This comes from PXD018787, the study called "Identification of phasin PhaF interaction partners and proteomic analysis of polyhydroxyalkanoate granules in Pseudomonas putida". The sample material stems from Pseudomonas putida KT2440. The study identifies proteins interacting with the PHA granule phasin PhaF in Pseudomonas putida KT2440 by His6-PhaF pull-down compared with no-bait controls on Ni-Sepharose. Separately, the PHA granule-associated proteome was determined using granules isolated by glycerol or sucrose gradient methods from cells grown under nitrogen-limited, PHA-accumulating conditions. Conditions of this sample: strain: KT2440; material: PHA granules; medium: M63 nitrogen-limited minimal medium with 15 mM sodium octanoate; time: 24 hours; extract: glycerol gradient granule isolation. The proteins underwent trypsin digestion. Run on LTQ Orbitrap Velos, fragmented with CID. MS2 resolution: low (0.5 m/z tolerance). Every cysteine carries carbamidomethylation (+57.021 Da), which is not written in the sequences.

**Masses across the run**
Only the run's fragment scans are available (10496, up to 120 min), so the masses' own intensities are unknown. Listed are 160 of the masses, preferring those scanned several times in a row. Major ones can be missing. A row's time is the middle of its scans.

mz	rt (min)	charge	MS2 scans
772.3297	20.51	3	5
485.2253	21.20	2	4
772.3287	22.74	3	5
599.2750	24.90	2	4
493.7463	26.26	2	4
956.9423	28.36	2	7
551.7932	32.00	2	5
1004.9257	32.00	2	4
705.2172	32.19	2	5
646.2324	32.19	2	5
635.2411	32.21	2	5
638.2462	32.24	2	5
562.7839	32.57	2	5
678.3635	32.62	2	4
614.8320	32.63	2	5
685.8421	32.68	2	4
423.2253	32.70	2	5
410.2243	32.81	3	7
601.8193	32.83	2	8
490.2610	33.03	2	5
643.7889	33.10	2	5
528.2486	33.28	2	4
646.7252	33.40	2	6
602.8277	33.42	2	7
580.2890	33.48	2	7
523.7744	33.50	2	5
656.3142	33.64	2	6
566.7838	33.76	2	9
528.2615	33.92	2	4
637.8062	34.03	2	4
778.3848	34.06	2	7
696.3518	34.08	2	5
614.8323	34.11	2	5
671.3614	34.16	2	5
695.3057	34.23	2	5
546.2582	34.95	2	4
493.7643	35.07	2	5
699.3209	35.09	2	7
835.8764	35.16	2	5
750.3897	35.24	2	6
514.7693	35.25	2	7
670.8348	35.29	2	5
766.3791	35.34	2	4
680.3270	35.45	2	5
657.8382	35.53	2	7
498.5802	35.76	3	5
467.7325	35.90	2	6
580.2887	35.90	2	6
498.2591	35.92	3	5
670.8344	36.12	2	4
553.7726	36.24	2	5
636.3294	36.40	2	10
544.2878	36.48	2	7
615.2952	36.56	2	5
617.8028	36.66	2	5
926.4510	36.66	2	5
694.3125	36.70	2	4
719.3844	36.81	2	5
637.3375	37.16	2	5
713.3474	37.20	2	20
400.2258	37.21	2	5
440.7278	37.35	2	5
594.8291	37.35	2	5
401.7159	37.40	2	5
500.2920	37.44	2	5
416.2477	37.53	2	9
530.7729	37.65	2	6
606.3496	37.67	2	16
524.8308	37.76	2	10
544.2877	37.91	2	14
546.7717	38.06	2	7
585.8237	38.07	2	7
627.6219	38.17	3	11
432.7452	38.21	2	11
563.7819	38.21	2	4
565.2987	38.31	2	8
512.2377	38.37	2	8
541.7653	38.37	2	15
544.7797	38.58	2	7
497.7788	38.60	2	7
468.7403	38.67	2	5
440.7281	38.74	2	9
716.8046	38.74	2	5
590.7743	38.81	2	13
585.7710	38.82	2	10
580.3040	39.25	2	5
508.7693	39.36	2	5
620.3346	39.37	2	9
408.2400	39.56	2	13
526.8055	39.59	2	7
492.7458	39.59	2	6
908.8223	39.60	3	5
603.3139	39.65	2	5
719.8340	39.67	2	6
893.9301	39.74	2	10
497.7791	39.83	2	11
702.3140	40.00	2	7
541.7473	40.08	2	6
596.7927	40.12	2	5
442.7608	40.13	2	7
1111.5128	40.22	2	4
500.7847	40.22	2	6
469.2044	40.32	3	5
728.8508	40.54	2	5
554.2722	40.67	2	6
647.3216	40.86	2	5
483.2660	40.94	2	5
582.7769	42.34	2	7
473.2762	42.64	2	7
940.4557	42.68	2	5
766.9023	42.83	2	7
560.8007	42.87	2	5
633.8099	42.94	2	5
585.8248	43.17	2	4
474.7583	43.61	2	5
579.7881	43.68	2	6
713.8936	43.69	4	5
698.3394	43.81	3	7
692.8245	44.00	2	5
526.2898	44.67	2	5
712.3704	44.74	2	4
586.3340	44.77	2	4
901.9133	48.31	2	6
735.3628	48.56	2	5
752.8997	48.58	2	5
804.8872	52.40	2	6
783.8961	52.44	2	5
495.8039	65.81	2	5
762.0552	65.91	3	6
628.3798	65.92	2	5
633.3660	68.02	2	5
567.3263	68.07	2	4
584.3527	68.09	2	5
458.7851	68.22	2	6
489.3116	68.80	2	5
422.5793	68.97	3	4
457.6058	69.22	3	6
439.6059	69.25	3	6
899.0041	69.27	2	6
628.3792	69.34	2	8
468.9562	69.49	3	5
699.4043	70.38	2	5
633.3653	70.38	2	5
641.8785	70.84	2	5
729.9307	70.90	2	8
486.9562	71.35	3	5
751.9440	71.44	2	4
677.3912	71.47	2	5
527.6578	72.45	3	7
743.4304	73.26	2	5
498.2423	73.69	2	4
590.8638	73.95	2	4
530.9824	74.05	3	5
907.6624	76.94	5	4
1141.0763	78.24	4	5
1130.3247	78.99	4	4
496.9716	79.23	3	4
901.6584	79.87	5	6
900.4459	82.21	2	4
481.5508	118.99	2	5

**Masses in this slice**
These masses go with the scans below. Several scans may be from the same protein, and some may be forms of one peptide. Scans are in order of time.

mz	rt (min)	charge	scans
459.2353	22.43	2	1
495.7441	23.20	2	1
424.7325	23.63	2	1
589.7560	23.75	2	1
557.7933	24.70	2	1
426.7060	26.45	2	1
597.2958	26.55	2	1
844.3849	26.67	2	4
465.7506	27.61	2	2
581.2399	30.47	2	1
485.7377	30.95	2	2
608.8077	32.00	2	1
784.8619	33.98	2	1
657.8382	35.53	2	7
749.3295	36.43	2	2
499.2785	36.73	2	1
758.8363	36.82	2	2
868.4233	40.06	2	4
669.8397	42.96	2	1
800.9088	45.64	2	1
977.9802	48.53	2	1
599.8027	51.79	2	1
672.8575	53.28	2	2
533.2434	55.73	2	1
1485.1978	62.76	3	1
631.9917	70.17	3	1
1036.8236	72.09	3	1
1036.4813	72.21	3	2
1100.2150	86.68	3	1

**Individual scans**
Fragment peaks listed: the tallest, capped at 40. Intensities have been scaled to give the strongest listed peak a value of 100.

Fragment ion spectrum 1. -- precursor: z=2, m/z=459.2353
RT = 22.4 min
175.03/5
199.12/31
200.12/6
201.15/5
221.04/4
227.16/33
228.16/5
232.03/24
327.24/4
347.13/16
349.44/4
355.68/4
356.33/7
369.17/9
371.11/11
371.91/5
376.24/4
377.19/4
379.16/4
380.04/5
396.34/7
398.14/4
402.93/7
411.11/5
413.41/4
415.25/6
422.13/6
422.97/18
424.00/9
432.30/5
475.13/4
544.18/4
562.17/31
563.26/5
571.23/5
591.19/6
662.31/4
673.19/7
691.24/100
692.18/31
Candidate sequences: {"LIESQGDR": "99%"}
From: NADH-quinone oxidoreductase subunit G (nuoG, Q88FH2)
Peak labels: 175.03 y1+ | 347.13 y3+ | 475.13 y4+ | 562.17 y5+ | 691.24 y6+ | 227.16 b2+ | 571.23 b5+ | 544.18 y5-H2O+ | 673.19 y6-H2O+ | 199.12 a2+ | 415.25 a4+ | 563.26 y5+ M+1 | 692.18 y6+ M+1

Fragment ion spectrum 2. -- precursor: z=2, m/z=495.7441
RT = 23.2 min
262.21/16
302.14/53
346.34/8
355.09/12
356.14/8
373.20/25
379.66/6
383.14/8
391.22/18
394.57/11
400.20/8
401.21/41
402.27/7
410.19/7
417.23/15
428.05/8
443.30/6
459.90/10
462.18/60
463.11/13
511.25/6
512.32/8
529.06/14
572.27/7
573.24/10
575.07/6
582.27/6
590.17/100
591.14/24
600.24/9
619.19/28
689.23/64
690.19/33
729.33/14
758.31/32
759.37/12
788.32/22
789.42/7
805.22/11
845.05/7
Candidate sequences: {"SDVVQAESR": "99%"}
From: Outer membrane efflux protein (PP_0805, Q88PP3)
Peak labels: 262.21 y2+ | 391.22 y3+ | 462.18 y4+ | 590.17 y5+ | 689.23 y6+ | 788.32 y7+ | 394.57 y7++ | 302.14 b3+ | 401.21 b4+ | 529.06 b5+ | 600.24 b6+ | 729.33 b7+ | 573.24 y5-NH3+ | 443.30 y8-H2O++ | 383.14 b4-H2O+ | 511.25 b5-H2O+ | 512.32 b5-NH3+ | 582.27 b6-H2O+ | 373.20 y3-H2O+ or a4+ | 402.27 b4+ M+1 | 463.11 y4+ M+1 | 591.14 y5+ M+1 | 690.19 y6+ M+1 | 789.42 y7+ M+1

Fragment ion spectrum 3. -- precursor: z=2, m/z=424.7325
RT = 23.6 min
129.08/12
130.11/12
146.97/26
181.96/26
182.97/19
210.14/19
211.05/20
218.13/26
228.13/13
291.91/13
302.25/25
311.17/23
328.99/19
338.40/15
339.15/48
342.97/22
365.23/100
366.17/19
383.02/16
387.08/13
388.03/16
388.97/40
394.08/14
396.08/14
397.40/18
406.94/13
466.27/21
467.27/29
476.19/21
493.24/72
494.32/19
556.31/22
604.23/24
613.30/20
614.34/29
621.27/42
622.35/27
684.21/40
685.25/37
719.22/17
Candidate sequences: {"QVQQFAK": "90%"}
From: Succinate--CoA ligase [ADP-forming] subunit beta (sucC, Q88FB2)
Peak labels: 146.97 y1+ | 218.13 y2+ | 365.23 y3+ | 493.24 y4+ | 621.27 y5+ | 311.17 y5++ | 228.13 b2+ | 129.08 y1-H2O+ | 476.19 y4-NH3+ | 604.23 y5-NH3+ | 210.14 b2-H2O+ | 211.05 b2-NH3+ | 339.15 b3-NH3+ | 466.27 b4-H2O+ | 467.27 b4-NH3+ | 613.30 b5-H2O+ | 614.34 b5-NH3+ | 366.17 y3+ M+1 | 494.32 y4+ M+1

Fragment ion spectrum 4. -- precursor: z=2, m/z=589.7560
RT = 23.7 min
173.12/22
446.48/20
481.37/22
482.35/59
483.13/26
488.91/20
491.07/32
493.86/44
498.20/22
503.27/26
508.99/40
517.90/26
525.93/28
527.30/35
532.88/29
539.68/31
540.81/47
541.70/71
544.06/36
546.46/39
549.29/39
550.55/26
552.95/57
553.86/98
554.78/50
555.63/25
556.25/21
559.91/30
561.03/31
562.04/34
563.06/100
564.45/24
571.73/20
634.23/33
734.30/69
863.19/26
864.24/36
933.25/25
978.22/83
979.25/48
Candidate sequences: {"TVDECAEQAR": "99%"}
From: Bifunctional uridylyltransferase/uridylyl-removing enzyme (glnD, Q88MI2)
Peak labels: 503.27 y4+ | 734.30 y6+ | 863.19 y7+ | 978.22 y8+ | 933.25 b8+ | 556.25 y5-H2O+ | 173.12 a2+ | 979.25 y8+ M+1

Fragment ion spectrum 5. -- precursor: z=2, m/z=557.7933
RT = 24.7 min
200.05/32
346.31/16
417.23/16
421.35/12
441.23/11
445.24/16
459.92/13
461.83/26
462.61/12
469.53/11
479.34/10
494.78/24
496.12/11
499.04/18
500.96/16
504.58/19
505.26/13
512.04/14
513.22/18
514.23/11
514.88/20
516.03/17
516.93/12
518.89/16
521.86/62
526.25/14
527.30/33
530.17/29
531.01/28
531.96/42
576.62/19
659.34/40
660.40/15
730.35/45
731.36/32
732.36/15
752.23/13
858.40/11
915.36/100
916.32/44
Candidate sequences: {"AQGQAELAQAK": "99%"}
From: Outer membrane efflux protein (PP_0805, Q88PP3)
Peak labels: 346.31 y3+ | 417.23 y4+ | 530.17 y5+ | 659.34 y6+ | 730.35 y7+ | 858.40 y8+ | 915.36 y9+ | 200.05 b2+ | 752.23 b8-NH3+ | 513.22 y5-NH3+ or y10-H2O++ | 660.40 y6+ M+1 | 916.32 y9+ M+1

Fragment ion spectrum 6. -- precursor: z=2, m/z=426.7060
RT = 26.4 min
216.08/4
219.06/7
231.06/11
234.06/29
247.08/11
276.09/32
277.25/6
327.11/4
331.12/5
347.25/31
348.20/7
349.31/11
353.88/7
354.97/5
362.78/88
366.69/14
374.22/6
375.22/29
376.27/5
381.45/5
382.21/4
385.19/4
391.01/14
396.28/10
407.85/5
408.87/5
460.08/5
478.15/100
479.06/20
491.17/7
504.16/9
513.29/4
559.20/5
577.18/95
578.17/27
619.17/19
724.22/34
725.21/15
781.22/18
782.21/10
Candidate sequences: {"AADYGVEK": "70%", "none of these": "30%"}
From: Pyocin R2_PP, baseplate/tail fiber protein (gpJ, Q88IE5), if the peptide is right
Peak labels: 276.09 y2+ | 375.22 y3+ | 781.22 y7+ | 478.15 b5+ | 577.18 b6+ | 460.08 b5-H2O+ | 559.20 b6-H2O+ | 376.27 y3+ M+1 | 479.06 b5+ M+1 | 578.17 b6+ M+1 | 782.21 y7+ M+1

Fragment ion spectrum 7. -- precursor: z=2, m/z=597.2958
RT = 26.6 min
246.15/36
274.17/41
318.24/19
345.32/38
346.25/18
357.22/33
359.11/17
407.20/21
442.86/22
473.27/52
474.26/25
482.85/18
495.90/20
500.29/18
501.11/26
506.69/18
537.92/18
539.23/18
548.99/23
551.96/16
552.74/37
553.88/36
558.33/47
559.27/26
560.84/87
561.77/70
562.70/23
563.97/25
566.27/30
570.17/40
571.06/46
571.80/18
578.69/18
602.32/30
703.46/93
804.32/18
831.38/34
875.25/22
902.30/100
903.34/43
Candidate sequences: {"QYAQTEQAVR": "99%"}
From: Lipopolysaccharide export system protein LptC (lptC, Q88P97)
Peak labels: 274.17 y2+ | 345.32 y3+ | 473.27 y4+ | 602.32 y5+ | 703.46 y6+ | 831.38 y7+ | 442.86 y8-H2O++ | 902.30 y8+ or b8-H2O+

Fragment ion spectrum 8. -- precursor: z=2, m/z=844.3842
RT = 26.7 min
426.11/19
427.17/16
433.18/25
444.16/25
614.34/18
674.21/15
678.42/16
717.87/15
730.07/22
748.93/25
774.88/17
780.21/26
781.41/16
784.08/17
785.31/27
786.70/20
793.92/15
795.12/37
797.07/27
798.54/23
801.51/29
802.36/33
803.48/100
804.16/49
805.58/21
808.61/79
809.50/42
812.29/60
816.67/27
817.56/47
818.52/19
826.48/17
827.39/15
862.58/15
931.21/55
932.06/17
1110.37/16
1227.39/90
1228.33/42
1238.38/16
Candidate sequences: {"QGQM(+15.99)PAQEQLQGNDK": "90%"}
From: Cbb3-type cytochrome c oxidase subunit (ccoP-II, Q88F41)
Peak labels: 433.18 y4+ | 674.21 y6+ | 802.36 y7+ | 931.21 y8+ | 1227.39 y11+ | 614.34 y11++ | 780.21 y14++ | 785.31 y7-NH3+ | 444.16 b4-NH3+ | 1110.37 b10-NH3+ | 1238.38 b11-NH3+ | 932.06 y8+ M+1 | 1228.33 y11+ M+1

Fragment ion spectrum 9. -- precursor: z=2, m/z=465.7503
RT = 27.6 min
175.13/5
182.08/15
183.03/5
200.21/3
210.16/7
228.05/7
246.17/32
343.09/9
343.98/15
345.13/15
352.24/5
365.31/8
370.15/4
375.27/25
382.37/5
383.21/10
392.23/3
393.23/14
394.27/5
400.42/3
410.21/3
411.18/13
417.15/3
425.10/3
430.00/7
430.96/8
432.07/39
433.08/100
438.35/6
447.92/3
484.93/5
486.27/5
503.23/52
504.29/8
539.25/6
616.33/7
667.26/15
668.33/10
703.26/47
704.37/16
Candidate sequences: {"QVSIQEAR": "99%"}
From: Outer membrane efflux protein (PP_0805, Q88PP3)
Peak labels: 175.13 y1+ | 246.17 y2+ | 375.27 y3+ | 503.23 y4+ | 616.33 y5+ | 703.26 y6+ | 352.24 y6++ | 486.27 y4-NH3+ | 210.16 b2-H2O+ | 410.21 b4-H2O+ | 411.18 b4-NH3+ | 539.25 b5-NH3+ | 667.26 b6-H2O+ | 200.21 a2+ | 504.29 y4+ M+1 | 704.37 y6+ M+1

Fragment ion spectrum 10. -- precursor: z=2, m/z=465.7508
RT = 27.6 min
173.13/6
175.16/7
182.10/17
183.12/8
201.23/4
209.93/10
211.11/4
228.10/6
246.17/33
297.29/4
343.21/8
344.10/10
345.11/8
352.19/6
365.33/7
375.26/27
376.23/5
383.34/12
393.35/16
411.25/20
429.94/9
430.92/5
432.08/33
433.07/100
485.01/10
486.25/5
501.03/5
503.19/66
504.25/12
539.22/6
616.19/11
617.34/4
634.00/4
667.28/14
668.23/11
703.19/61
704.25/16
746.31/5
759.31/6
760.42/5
Same precursor as scan 9 and at about the same time. Recurring here: that scan's y1+, y2+, y3+, y4+, y5+, y6+ and y6++.
Candidate sequences: {"QVSIQEAR": "99%"}
From: Outer membrane efflux protein (PP_0805, Q88PP3)
Peak labels: 175.16 y1+ | 246.17 y2+ | 375.26 y3+ | 503.19 y4+ | 616.19 y5+ | 703.19 y6+ | 352.19 y6++ | 209.93 b2-H2O+ | 297.29 b3-H2O+ | 411.25 b4-NH3+ | 539.22 b5-NH3+ | 667.28 b6-H2O+ | 376.23 y3+ M+1 | 504.25 y4+ M+1 | 617.34 y5+ M+1 | 704.25 y6+ M+1

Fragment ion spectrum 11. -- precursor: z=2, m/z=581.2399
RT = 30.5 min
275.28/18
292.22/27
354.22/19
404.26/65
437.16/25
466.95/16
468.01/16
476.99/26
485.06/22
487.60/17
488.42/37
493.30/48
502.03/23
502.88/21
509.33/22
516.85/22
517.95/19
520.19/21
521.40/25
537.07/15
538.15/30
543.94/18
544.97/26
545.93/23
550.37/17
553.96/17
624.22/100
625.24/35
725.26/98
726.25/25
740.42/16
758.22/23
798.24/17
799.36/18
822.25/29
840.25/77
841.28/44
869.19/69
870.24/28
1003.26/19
Candidate sequences: {"TGYDTGYGGDR": "99%"}
From: Outer membrane efflux protein (PP_0805, Q88PP3)
Peak labels: 404.26 y4+ | 624.22 y6+ | 725.26 y7+ | 840.25 y8+ | 1003.26 y9+ | 437.16 b4+ | 538.15 b5+ | 758.22 b7+ | 822.25 y8-H2O+ | 520.19 b5-H2O+ | 625.24 y6+ M+1 | 726.25 y7+ M+1 | 841.28 y8+ M+1

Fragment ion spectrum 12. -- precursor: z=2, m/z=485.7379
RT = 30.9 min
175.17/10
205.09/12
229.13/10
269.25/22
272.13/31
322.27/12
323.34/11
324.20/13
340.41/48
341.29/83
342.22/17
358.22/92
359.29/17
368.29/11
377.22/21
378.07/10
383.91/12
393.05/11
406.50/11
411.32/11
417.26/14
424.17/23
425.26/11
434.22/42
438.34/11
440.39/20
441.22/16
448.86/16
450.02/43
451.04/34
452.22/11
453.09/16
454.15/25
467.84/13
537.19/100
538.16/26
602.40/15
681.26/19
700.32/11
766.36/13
Candidate sequences: {"GFNDPPAPR": "99%"}
From: RND efflux transporter (PP_1517, Q88MQ3)
Peak labels: 175.17 y1+ | 272.13 y2+ | 440.39 y4+ | 537.19 y5+ | 269.25 y5++ | 766.36 y7+ | 383.91 y7++ | 205.09 b2+ | 434.22 b4+ | 681.26 b7-H2O+ | 538.16 y5+ M+1

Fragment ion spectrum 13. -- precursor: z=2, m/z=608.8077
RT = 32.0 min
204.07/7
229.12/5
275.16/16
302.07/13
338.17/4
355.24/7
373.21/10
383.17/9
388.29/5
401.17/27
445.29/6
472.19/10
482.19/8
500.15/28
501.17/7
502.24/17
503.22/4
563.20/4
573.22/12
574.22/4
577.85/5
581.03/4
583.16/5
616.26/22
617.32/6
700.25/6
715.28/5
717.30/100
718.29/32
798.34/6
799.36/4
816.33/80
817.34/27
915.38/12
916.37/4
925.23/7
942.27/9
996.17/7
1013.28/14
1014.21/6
Candidate sequences: {"GDEVVTNGGIAGK": "99%"}
From: Sec translocon accessory complex subunit YajC (yajC, Q88PL6)
Peak labels: 204.07 y2+ | 275.16 y3+ | 388.29 y4+ | 445.29 y5+ | 502.24 y6+ | 616.26 y7+ | 717.30 y8+ | 816.33 y9+ | 915.38 y10+ | 302.07 b3+ | 401.17 b4+ | 500.15 b5+ | 715.28 b7+ | 942.27 b10+ | 1013.28 b11+ | 700.25 y8-NH3+ | 798.34 y9-H2O+ | 383.17 b4-H2O+ | 482.19 b5-H2O+ | 583.16 b6-H2O+ | 373.21 a4+ | 472.19 a5+ | 573.22 a6+ | 501.17 b5+ M+1 | 503.22 y6+ M+1 | 617.32 y7+ M+1 | 718.29 y8+ M+1 | 817.34 y9+ M+1 | 916.37 y10+ M+1 | 1014.21 b11+ M+1

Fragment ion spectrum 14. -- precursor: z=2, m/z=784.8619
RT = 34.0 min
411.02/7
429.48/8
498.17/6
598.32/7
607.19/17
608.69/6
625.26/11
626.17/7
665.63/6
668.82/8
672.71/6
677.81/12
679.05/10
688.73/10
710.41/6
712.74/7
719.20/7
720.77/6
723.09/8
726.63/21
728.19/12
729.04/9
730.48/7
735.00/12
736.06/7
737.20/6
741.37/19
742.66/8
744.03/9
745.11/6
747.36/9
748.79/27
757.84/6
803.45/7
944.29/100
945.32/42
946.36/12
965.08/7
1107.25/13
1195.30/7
Candidate sequences: {"ITCSYPQDQTVEK": "99%"}
From: ATP-binding protein (PP_3024, Q88IH5)
Peak labels: 719.20 y6+ | 944.29 y8+ | 1107.25 y9+ | 677.81 y11++ | 728.19 y12++ | 625.26 b5+ | 965.08 b8+ | 668.82 y11-H2O++ | 607.19 b5-H2O+ | 945.32 y8+ M+1

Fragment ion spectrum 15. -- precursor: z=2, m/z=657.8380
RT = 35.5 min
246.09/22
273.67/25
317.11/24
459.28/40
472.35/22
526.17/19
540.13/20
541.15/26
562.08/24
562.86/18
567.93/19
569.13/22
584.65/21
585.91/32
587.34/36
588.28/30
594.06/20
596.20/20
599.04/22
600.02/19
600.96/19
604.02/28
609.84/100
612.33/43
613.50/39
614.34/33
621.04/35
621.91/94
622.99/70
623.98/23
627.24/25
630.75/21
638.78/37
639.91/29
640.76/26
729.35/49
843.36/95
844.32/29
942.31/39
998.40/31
Candidate sequences: {"VDSAVNAAQAAAAR": "99%"}
From: Outer membrane efflux protein (PP_0805, Q88PP3)
Peak labels: 246.09 y2+ | 317.11 y3+ | 459.28 y5+ | 587.34 y6+ | 729.35 y8+ | 843.36 y9+ | 942.31 y10+ | 472.35 b5+ | 998.40 b11+ | 569.13 b6-NH3+ or y6-H2O+ | 844.32 y9+ M+1

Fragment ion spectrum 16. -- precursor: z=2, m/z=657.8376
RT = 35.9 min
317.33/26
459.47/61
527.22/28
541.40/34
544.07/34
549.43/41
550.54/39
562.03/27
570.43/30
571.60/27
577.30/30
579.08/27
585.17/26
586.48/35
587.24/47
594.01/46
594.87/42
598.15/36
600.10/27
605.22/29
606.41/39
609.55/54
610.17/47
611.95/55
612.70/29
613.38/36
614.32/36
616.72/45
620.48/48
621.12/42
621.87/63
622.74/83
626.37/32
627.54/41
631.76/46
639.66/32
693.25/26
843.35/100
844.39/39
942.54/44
The same precursor as scan 15 and at about the same time. Shared peaks include scan 15's y3+, y5+, y6+, y9+ and y10+.
Candidate sequences: {"VDSAVNAAQAAAAR": "99%"}
From: Outer membrane efflux protein (PP_0805, Q88PP3)
Peak labels: 317.33 y3+ | 459.47 y5+ | 587.24 y6+ | 843.35 y9+ | 942.54 y10+ | 586.48 b6+ | 570.43 y6-NH3+ | 844.39 y9+ M+1

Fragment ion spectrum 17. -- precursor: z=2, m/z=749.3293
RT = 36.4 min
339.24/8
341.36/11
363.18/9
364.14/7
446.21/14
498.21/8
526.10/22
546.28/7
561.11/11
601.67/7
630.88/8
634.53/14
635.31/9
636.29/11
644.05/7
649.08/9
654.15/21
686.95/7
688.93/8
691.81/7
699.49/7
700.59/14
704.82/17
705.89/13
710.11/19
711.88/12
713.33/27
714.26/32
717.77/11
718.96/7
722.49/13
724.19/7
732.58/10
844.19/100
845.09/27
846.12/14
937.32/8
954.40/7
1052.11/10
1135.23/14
Candidate sequences: {"TNFYQPDAN(+0.98)GQNK": "80%", "none of these": "20%"}
From: NAD-specific glutamate dehydrogenase (gdhB, Q88L55), if the peptide is right
Peak labels: 446.21 y4+ | 561.11 y5+ | 844.19 y8+ | 1135.23 y10+ | 363.18 b3+ | 526.10 b4+ | 654.15 b5+ | 937.32 b8+ | 1052.11 b9+ | 954.40 y9-H2O+ | 636.29 b5-H2O+ | 498.21 a4+ | 845.09 y8+ M+1

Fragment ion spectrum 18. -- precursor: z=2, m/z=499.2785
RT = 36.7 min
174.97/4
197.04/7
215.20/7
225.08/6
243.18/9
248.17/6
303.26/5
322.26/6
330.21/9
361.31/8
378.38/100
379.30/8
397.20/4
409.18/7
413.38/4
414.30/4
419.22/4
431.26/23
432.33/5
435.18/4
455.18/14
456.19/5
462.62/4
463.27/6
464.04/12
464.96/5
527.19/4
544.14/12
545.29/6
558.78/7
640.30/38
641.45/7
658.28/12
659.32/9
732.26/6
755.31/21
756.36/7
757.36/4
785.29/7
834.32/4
Candidate sequences: {"ELPPAELTK": "99%"}
From: Outer membrane protein assembly factor BamB (bamB, Q88PJ4)
Peak labels: 248.17 y2+ | 361.31 y3+ | 658.28 y6+ | 755.31 y7+ | 378.38 y7++ | 243.18 b2+ | 225.08 b2-H2O+ | 322.26 b3-H2O+ | 419.22 b4-H2O+ | 732.26 b7-H2O+ | 215.20 a2+ | 756.36 y7+ M+1

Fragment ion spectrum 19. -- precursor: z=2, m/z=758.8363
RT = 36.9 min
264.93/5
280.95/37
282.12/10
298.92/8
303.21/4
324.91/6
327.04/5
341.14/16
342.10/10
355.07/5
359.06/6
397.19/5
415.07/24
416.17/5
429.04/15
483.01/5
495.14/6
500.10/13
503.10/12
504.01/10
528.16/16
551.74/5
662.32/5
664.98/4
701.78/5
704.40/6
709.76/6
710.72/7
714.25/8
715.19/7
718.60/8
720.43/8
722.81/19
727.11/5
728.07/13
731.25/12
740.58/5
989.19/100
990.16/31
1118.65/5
Candidate sequences: {"IADDIPEEEDSQR": "90%"}
From: Inner membrane protein AmpE (PP_0790, Q88PQ8)
Peak labels: 303.21 y2+ | 989.19 y8+ | 495.14 y8++ | 551.74 y9++ | 415.07 b4+ | 528.16 b5+ | 397.19 b4-H2O+ | 500.10 a5+ | 416.17 b4+ M+1 | 990.16 y8+ M+1

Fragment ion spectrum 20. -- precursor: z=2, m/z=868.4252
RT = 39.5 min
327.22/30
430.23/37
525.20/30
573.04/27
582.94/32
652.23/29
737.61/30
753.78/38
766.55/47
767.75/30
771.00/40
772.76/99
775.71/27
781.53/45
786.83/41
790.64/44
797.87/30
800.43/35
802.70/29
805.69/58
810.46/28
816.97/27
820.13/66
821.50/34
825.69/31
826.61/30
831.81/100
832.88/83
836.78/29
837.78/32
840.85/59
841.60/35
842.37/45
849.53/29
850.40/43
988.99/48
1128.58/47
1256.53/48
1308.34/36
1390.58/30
Candidate sequences: {"NLVTYQTDAN(+0.98)GQPVSK": "20%", "NLVTYQ(+0.98)TDANGQPVSK": "15%", "none of these": "65%"}
From: Succinate--CoA ligase [ADP-forming] subunit beta (sucC, Q88FB2), if the peptide is right
Peak labels (top candidate): 430.23 y4+ | 1308.34 y12+ | 327.22 b3+ | 820.13 b7+ | 573.04 b5-H2O+ or y11++ | 802.70 y15-H2O++ or y15-NH3++

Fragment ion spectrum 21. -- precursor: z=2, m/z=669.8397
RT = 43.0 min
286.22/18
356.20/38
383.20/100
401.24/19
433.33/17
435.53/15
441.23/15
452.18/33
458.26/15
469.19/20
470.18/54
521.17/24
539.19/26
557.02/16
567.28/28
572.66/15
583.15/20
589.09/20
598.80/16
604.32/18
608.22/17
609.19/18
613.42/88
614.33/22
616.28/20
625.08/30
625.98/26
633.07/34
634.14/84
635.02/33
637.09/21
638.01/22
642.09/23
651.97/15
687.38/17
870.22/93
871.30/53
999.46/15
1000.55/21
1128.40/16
Candidate sequences: {"IPEEPSPEELAK": "90%"}
From: Formate dehydrogenase-O major subunit (fdoG, A0A140FVZ1)
Peak labels: 589.09 y5+ | 870.22 y8+ | 435.53 y8++ | 999.46 y9+ | 1128.40 y10+ | 613.42 y11++ | 469.19 b4+ | 871.30 y8+ M+1

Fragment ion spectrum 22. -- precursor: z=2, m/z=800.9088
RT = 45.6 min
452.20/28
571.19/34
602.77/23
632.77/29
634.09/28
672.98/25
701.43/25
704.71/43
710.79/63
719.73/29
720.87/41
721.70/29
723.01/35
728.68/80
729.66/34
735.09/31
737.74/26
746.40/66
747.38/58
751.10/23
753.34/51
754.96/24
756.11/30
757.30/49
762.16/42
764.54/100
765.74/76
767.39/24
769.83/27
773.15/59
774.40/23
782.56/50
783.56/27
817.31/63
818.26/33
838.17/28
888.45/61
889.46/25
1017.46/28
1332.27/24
Candidate sequences: {"GVIADQEAASADNIVK": "90%"}
From: Peptidase (PP_1908, Q88LM2)
Peak labels: 746.40 y7+ | 817.31 y8+ | 888.45 y9+ | 1017.46 y10+ | 723.01 y14++ | 767.39 b8-NH3+ | 818.26 y8+ M+1 | 889.46 y9+ M+1

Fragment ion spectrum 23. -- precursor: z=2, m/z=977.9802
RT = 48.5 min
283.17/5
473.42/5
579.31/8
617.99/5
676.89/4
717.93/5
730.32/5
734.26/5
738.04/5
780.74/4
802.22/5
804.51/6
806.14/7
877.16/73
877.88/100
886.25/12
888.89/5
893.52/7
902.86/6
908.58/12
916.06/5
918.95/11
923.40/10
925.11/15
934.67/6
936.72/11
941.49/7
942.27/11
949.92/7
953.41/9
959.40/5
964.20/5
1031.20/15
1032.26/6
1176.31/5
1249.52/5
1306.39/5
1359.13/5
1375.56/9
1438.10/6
Candidate sequences: {"VTPPALAEGSPAELDQACK at M+1": "65%", "none of these": "35%"}
From: Outer membrane efflux protein (PP_0805, Q88PP3), if the peptide is right
Peak labels: 734.26 y6+ | 1375.56 y13+ | 877.88 y17++ | 579.31 b6+ | 923.40 b10+ | 918.95 y18-H2O++

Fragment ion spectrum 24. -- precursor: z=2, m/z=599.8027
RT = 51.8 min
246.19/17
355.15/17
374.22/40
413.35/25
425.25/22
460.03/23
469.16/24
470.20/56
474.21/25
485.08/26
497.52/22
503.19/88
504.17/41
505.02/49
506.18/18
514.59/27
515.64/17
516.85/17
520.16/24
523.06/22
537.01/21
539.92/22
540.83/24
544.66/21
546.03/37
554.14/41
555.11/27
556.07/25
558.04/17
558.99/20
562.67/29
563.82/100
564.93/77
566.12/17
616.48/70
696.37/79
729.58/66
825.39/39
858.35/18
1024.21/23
Candidate sequences: {"(-17.03)-QASAELLEQAR": "99%"}
From: Lipoprotein (PP_2462, Q88K30)
Peak labels: 246.19 y2+ | 374.22 y3+ | 503.19 y4+ | 616.48 y5+ | 729.58 y6+ | 858.35 y7+ | 470.20 b5+ | 696.37 b7+ | 825.39 b8+

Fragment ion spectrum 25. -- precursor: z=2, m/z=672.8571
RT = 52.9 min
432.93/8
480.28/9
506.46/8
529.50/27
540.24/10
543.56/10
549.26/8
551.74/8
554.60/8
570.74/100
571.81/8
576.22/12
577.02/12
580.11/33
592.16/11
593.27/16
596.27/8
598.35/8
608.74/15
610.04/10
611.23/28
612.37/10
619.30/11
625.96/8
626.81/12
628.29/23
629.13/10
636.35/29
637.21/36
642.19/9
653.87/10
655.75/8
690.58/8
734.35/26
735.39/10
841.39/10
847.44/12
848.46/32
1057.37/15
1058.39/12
Candidate sequences: {"VSTPLIGPFN(+0.98)GNK": "75%", "VSTPLIGPFNGN(+0.98)K": "20%"}
From: Long-chain fatty acid transporter (PP_1689, Q88M85)
Peak labels (top candidate): 432.93 y4+ | 580.11 y5+ | 734.35 y7+ | 847.44 y8+ | 1057.37 y10+ | 611.23 b6+ | 570.74 y11-H2O++ | 480.28 b5-H2O+ | 593.27 b6-H2O+ | 612.37 b6+ M+1 | 735.39 y7+ M+1 | 1058.39 y10+ M+1

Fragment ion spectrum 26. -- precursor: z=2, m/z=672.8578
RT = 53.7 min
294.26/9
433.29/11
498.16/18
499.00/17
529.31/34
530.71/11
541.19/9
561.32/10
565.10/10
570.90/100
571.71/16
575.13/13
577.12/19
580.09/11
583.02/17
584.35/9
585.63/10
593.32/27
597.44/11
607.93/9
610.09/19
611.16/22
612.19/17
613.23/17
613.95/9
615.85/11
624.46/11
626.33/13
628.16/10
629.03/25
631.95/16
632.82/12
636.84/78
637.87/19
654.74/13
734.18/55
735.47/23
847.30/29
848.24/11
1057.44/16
Candidate sequences: {"VSTPLIGPFN(+0.98)GNK": "50%", "VSTPLIGPFNGN(+0.98)K": "15%", "none of these": "35%"}
From: Long-chain fatty acid transporter (PP_1689, Q88M85), if the peptide is right
Peak labels (top candidate): 580.09 y5+ | 734.18 y7+ | 847.30 y8+ | 1057.44 y10+ | 529.31 y10++ | 498.16 b5+ | 611.16 b6+ | 570.90 y11-H2O++ | 593.32 b6-H2O+ | 848.24 y8+ M+1

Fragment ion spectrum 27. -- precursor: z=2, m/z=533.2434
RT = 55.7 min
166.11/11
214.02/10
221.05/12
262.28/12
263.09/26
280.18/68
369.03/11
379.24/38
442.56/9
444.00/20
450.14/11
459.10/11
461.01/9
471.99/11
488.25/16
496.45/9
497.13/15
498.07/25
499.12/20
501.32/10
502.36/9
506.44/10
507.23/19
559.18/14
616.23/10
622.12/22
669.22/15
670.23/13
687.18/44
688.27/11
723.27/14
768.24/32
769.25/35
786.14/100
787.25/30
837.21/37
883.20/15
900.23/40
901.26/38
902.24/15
Candidate sequences: no reliable match

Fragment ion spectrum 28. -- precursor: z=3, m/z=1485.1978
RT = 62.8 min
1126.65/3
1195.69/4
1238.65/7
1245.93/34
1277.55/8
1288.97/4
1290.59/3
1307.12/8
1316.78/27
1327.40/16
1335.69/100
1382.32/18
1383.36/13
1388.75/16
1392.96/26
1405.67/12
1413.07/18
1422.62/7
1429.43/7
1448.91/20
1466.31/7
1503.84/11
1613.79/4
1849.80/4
Candidate sequences: unidentified

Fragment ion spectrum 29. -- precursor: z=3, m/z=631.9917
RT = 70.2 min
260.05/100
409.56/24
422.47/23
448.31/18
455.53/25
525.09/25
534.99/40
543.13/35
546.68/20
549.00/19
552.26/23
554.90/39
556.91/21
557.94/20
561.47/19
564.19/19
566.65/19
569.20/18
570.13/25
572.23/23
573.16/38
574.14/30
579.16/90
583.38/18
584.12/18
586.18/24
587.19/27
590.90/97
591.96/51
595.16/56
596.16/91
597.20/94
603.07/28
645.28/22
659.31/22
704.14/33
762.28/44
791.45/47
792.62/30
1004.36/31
Candidate sequences: {"VSDDFVVLEVSDTVELK": "90%"}
From: Sec translocon accessory complex subunit YajC (yajC, Q88PL6)
Peak labels: 260.05 y2+ | 791.45 y7+ | 566.65 y10++ | 564.19 b5+ | 762.28 b7+ | 1004.36 b9+ | 552.26 b10++ | 596.16 b11++ | 572.23 y5-NH3+ | 543.13 b10-H2O++ | 704.14 y6+ or b13++ | 792.62 y7+ M+1

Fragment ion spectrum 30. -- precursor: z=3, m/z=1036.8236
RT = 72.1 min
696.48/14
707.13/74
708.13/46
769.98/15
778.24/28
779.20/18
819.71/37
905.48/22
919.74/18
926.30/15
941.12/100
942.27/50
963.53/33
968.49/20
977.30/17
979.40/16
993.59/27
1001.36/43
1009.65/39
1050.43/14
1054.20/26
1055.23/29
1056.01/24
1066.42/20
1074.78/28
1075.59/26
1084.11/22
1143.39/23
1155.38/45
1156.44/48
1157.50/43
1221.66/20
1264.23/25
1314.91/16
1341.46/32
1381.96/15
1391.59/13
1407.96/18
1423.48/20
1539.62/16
Candidate sequences: {"TPESVDLSVTHELDDQWTLYAGSTWTR at M+1": "90%"}
From: Long-chain fatty acid transporter (PP_1689, Q88M85)
Peak labels: 707.13 y6+ | 778.24 y7+ | 941.12 y8+ | 1155.38 y10+ | 1341.46 y11+ | 819.71 b15++ | 977.30 b17++ | 1084.11 b19++ | 1074.78 b19-H2O++ | 1156.44 b20-H2O++ | 1001.36 a10+ | 1314.91 b24-NH3++ or b24-H2O++ | 1407.96 b25-NH3++ or b25-H2O++ | 779.20 y7+ M+1 | 942.27 y8+ M+1

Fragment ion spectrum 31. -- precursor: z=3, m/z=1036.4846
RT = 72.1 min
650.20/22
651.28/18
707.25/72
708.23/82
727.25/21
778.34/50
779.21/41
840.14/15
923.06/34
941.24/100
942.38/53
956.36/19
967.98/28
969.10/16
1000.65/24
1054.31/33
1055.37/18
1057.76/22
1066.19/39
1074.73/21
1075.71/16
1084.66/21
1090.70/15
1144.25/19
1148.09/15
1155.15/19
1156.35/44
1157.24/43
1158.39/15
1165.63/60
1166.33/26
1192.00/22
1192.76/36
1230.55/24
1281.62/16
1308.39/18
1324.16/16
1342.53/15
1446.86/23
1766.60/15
Candidate sequences: {"TPESVDLSVTHELDDQWTLYAGSTWTR": "90%"}
From: Long-chain fatty acid transporter (PP_1689, Q88M85)
Peak labels: 650.20 y5+ | 707.25 y6+ | 778.34 y7+ | 941.24 y8+ | 1054.31 y9+ | 1090.70 y18++ | 727.25 y18+++ | 1166.33 b11+ | 1766.60 b16+ | 1165.63 b20++ | 967.98 b17-H2O++ | 1156.35 b20-H2O++ | 1192.00 b21-H2O++ | 942.38 y8+ M+1 | 1055.37 y9+ M+1

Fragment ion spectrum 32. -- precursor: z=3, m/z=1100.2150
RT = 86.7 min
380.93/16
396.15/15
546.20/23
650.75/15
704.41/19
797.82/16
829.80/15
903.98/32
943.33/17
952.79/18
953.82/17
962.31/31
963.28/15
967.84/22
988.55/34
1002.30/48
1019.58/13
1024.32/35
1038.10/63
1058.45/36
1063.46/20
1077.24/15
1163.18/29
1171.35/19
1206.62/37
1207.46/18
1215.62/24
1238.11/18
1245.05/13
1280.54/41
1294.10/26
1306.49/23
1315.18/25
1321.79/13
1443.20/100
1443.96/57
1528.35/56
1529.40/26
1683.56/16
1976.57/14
Candidate sequences: {"QLTAPEVFSSYVAVGDFEGYLHLLSQVDGR at M+1": "90%"}
From: Outer membrane protein assembly factor BamB (bamB, Q88PJ4)
Peak labels: 1024.32 y9+ | 650.75 y11++ | 952.79 y17++ | 988.55 y18++ | 1038.10 y19++ | 1163.18 y21++ | 1280.54 y23++ | 1443.20 y26++ | 1528.35 y28++ | 1019.58 y28+++ | 396.15 b4-H2O+ | 962.31 y26+++ or b18-H2O++

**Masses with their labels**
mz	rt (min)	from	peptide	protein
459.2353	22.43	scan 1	LIESQGDR	nuoG
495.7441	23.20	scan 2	SDVVQAESR	Outer membrane efflux protein (Q88PP3)
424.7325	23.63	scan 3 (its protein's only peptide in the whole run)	QVQQFAK	sucC (rests on one peptide)
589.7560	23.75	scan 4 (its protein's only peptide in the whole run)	TVDECAEQAR	glnD (rests on one peptide)
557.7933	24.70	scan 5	AQGQAELAQAK	Outer membrane efflux protein (Q88PP3)
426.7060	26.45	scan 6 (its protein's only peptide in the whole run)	AADYGVEK (uncertain)	gpJ, if the peptide is right (rests on one peptide)
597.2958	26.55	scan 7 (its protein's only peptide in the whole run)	QYAQTEQAVR	lptC (rests on one peptide)
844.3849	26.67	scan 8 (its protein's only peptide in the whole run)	QGQM(+15.99)PAQEQLQGNDK	ccoP-II (rests on one peptide)
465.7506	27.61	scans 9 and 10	QVSIQEAR	Outer membrane efflux protein (Q88PP3)
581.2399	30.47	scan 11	TGYDTGYGGDR	Outer membrane efflux protein (Q88PP3)
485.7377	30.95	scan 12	GFNDPPAPR	RND efflux transporter (Q88MQ3)
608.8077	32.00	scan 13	GDEVVTNGGIAGK	yajC
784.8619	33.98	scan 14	ITCSYPQDQTVEK	ATP-binding protein (Q88IH5)
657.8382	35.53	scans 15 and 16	VDSAVNAAQAAAAR	Outer membrane efflux protein (Q88PP3)
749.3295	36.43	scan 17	TNFYQPDAN(+0.98)GQNK (uncertain)	gdhB, if the peptide is right
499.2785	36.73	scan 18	ELPPAELTK	bamB
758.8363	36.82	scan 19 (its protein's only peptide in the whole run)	IADDIPEEEDSQR	Inner membrane protein AmpE (Q88PQ8) (rests on one peptide)
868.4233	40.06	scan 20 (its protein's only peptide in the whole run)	NLVTYQTDAN(+0.98)GQPVSK (only a guess)	sucC, if the peptide is right (rests on one peptide)
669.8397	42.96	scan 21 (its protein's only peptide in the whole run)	IPEEPSPEELAK	fdoG (rests on one peptide)
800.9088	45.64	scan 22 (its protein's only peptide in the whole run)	GVIADQEAASADNIVK	Peptidase (Q88LM2) (rests on one peptide)
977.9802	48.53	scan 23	VTPPALAEGSPAELDQACK at M+1 (uncertain)	Outer membrane efflux protein (Q88PP3), if the peptide is right
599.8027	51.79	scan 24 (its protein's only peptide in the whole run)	(-17.03)-QASAELLEQAR	Lipoprotein (Q88K30) (rests on one peptide)
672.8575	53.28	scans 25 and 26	VSTPLIGPFN(+0.98)GNK (site uncertain)	Long-chain fatty acid transporter (Q88M85)
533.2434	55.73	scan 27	not assigned	-
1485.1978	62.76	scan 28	not assigned	-
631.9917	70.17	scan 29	VSDDFVVLEVSDTVELK	yajC
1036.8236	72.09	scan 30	TPESVDLSVTHELDDQWTLYAGSTWTR at M+1	Long-chain fatty acid transporter (Q88M85)
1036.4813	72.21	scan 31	TPESVDLSVTHELDDQWTLYAGSTWTR	Long-chain fatty acid transporter (Q88M85)
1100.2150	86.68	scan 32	QLTAPEVFSSYVAVGDFEGYLHLLSQVDGR at M+1	bamB

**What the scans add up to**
- Scans 2, 5, 9, 10, 11, 15 and 16: 5 peptides of Outer membrane efflux protein (PP_0805, Q88PP3). These scans cover residues 115-125, 144-157, 216-224, 291-301 and 400-407 of its 478 residues. Scan 23 may belong here too.
- Scans 13 and 29: 2 peptides of Sec translocon accessory complex subunit YajC (yajC, Q88PL6). These scans cover residues 61-73 and 77-93 of its 111 residues.
- Scans 18 and 32: 2 peptides of Outer membrane protein assembly factor BamB (bamB, Q88PJ4). These scans cover residues 26-34 and 313-342 of its 380 residues.
- Scans 25, 30 and 31: 2 peptides of Long-chain fatty acid transporter (PP_1689, Q88M85). These scans cover residues 238-250 and 259-285 of its 421 residues. Scan 26 may belong here too.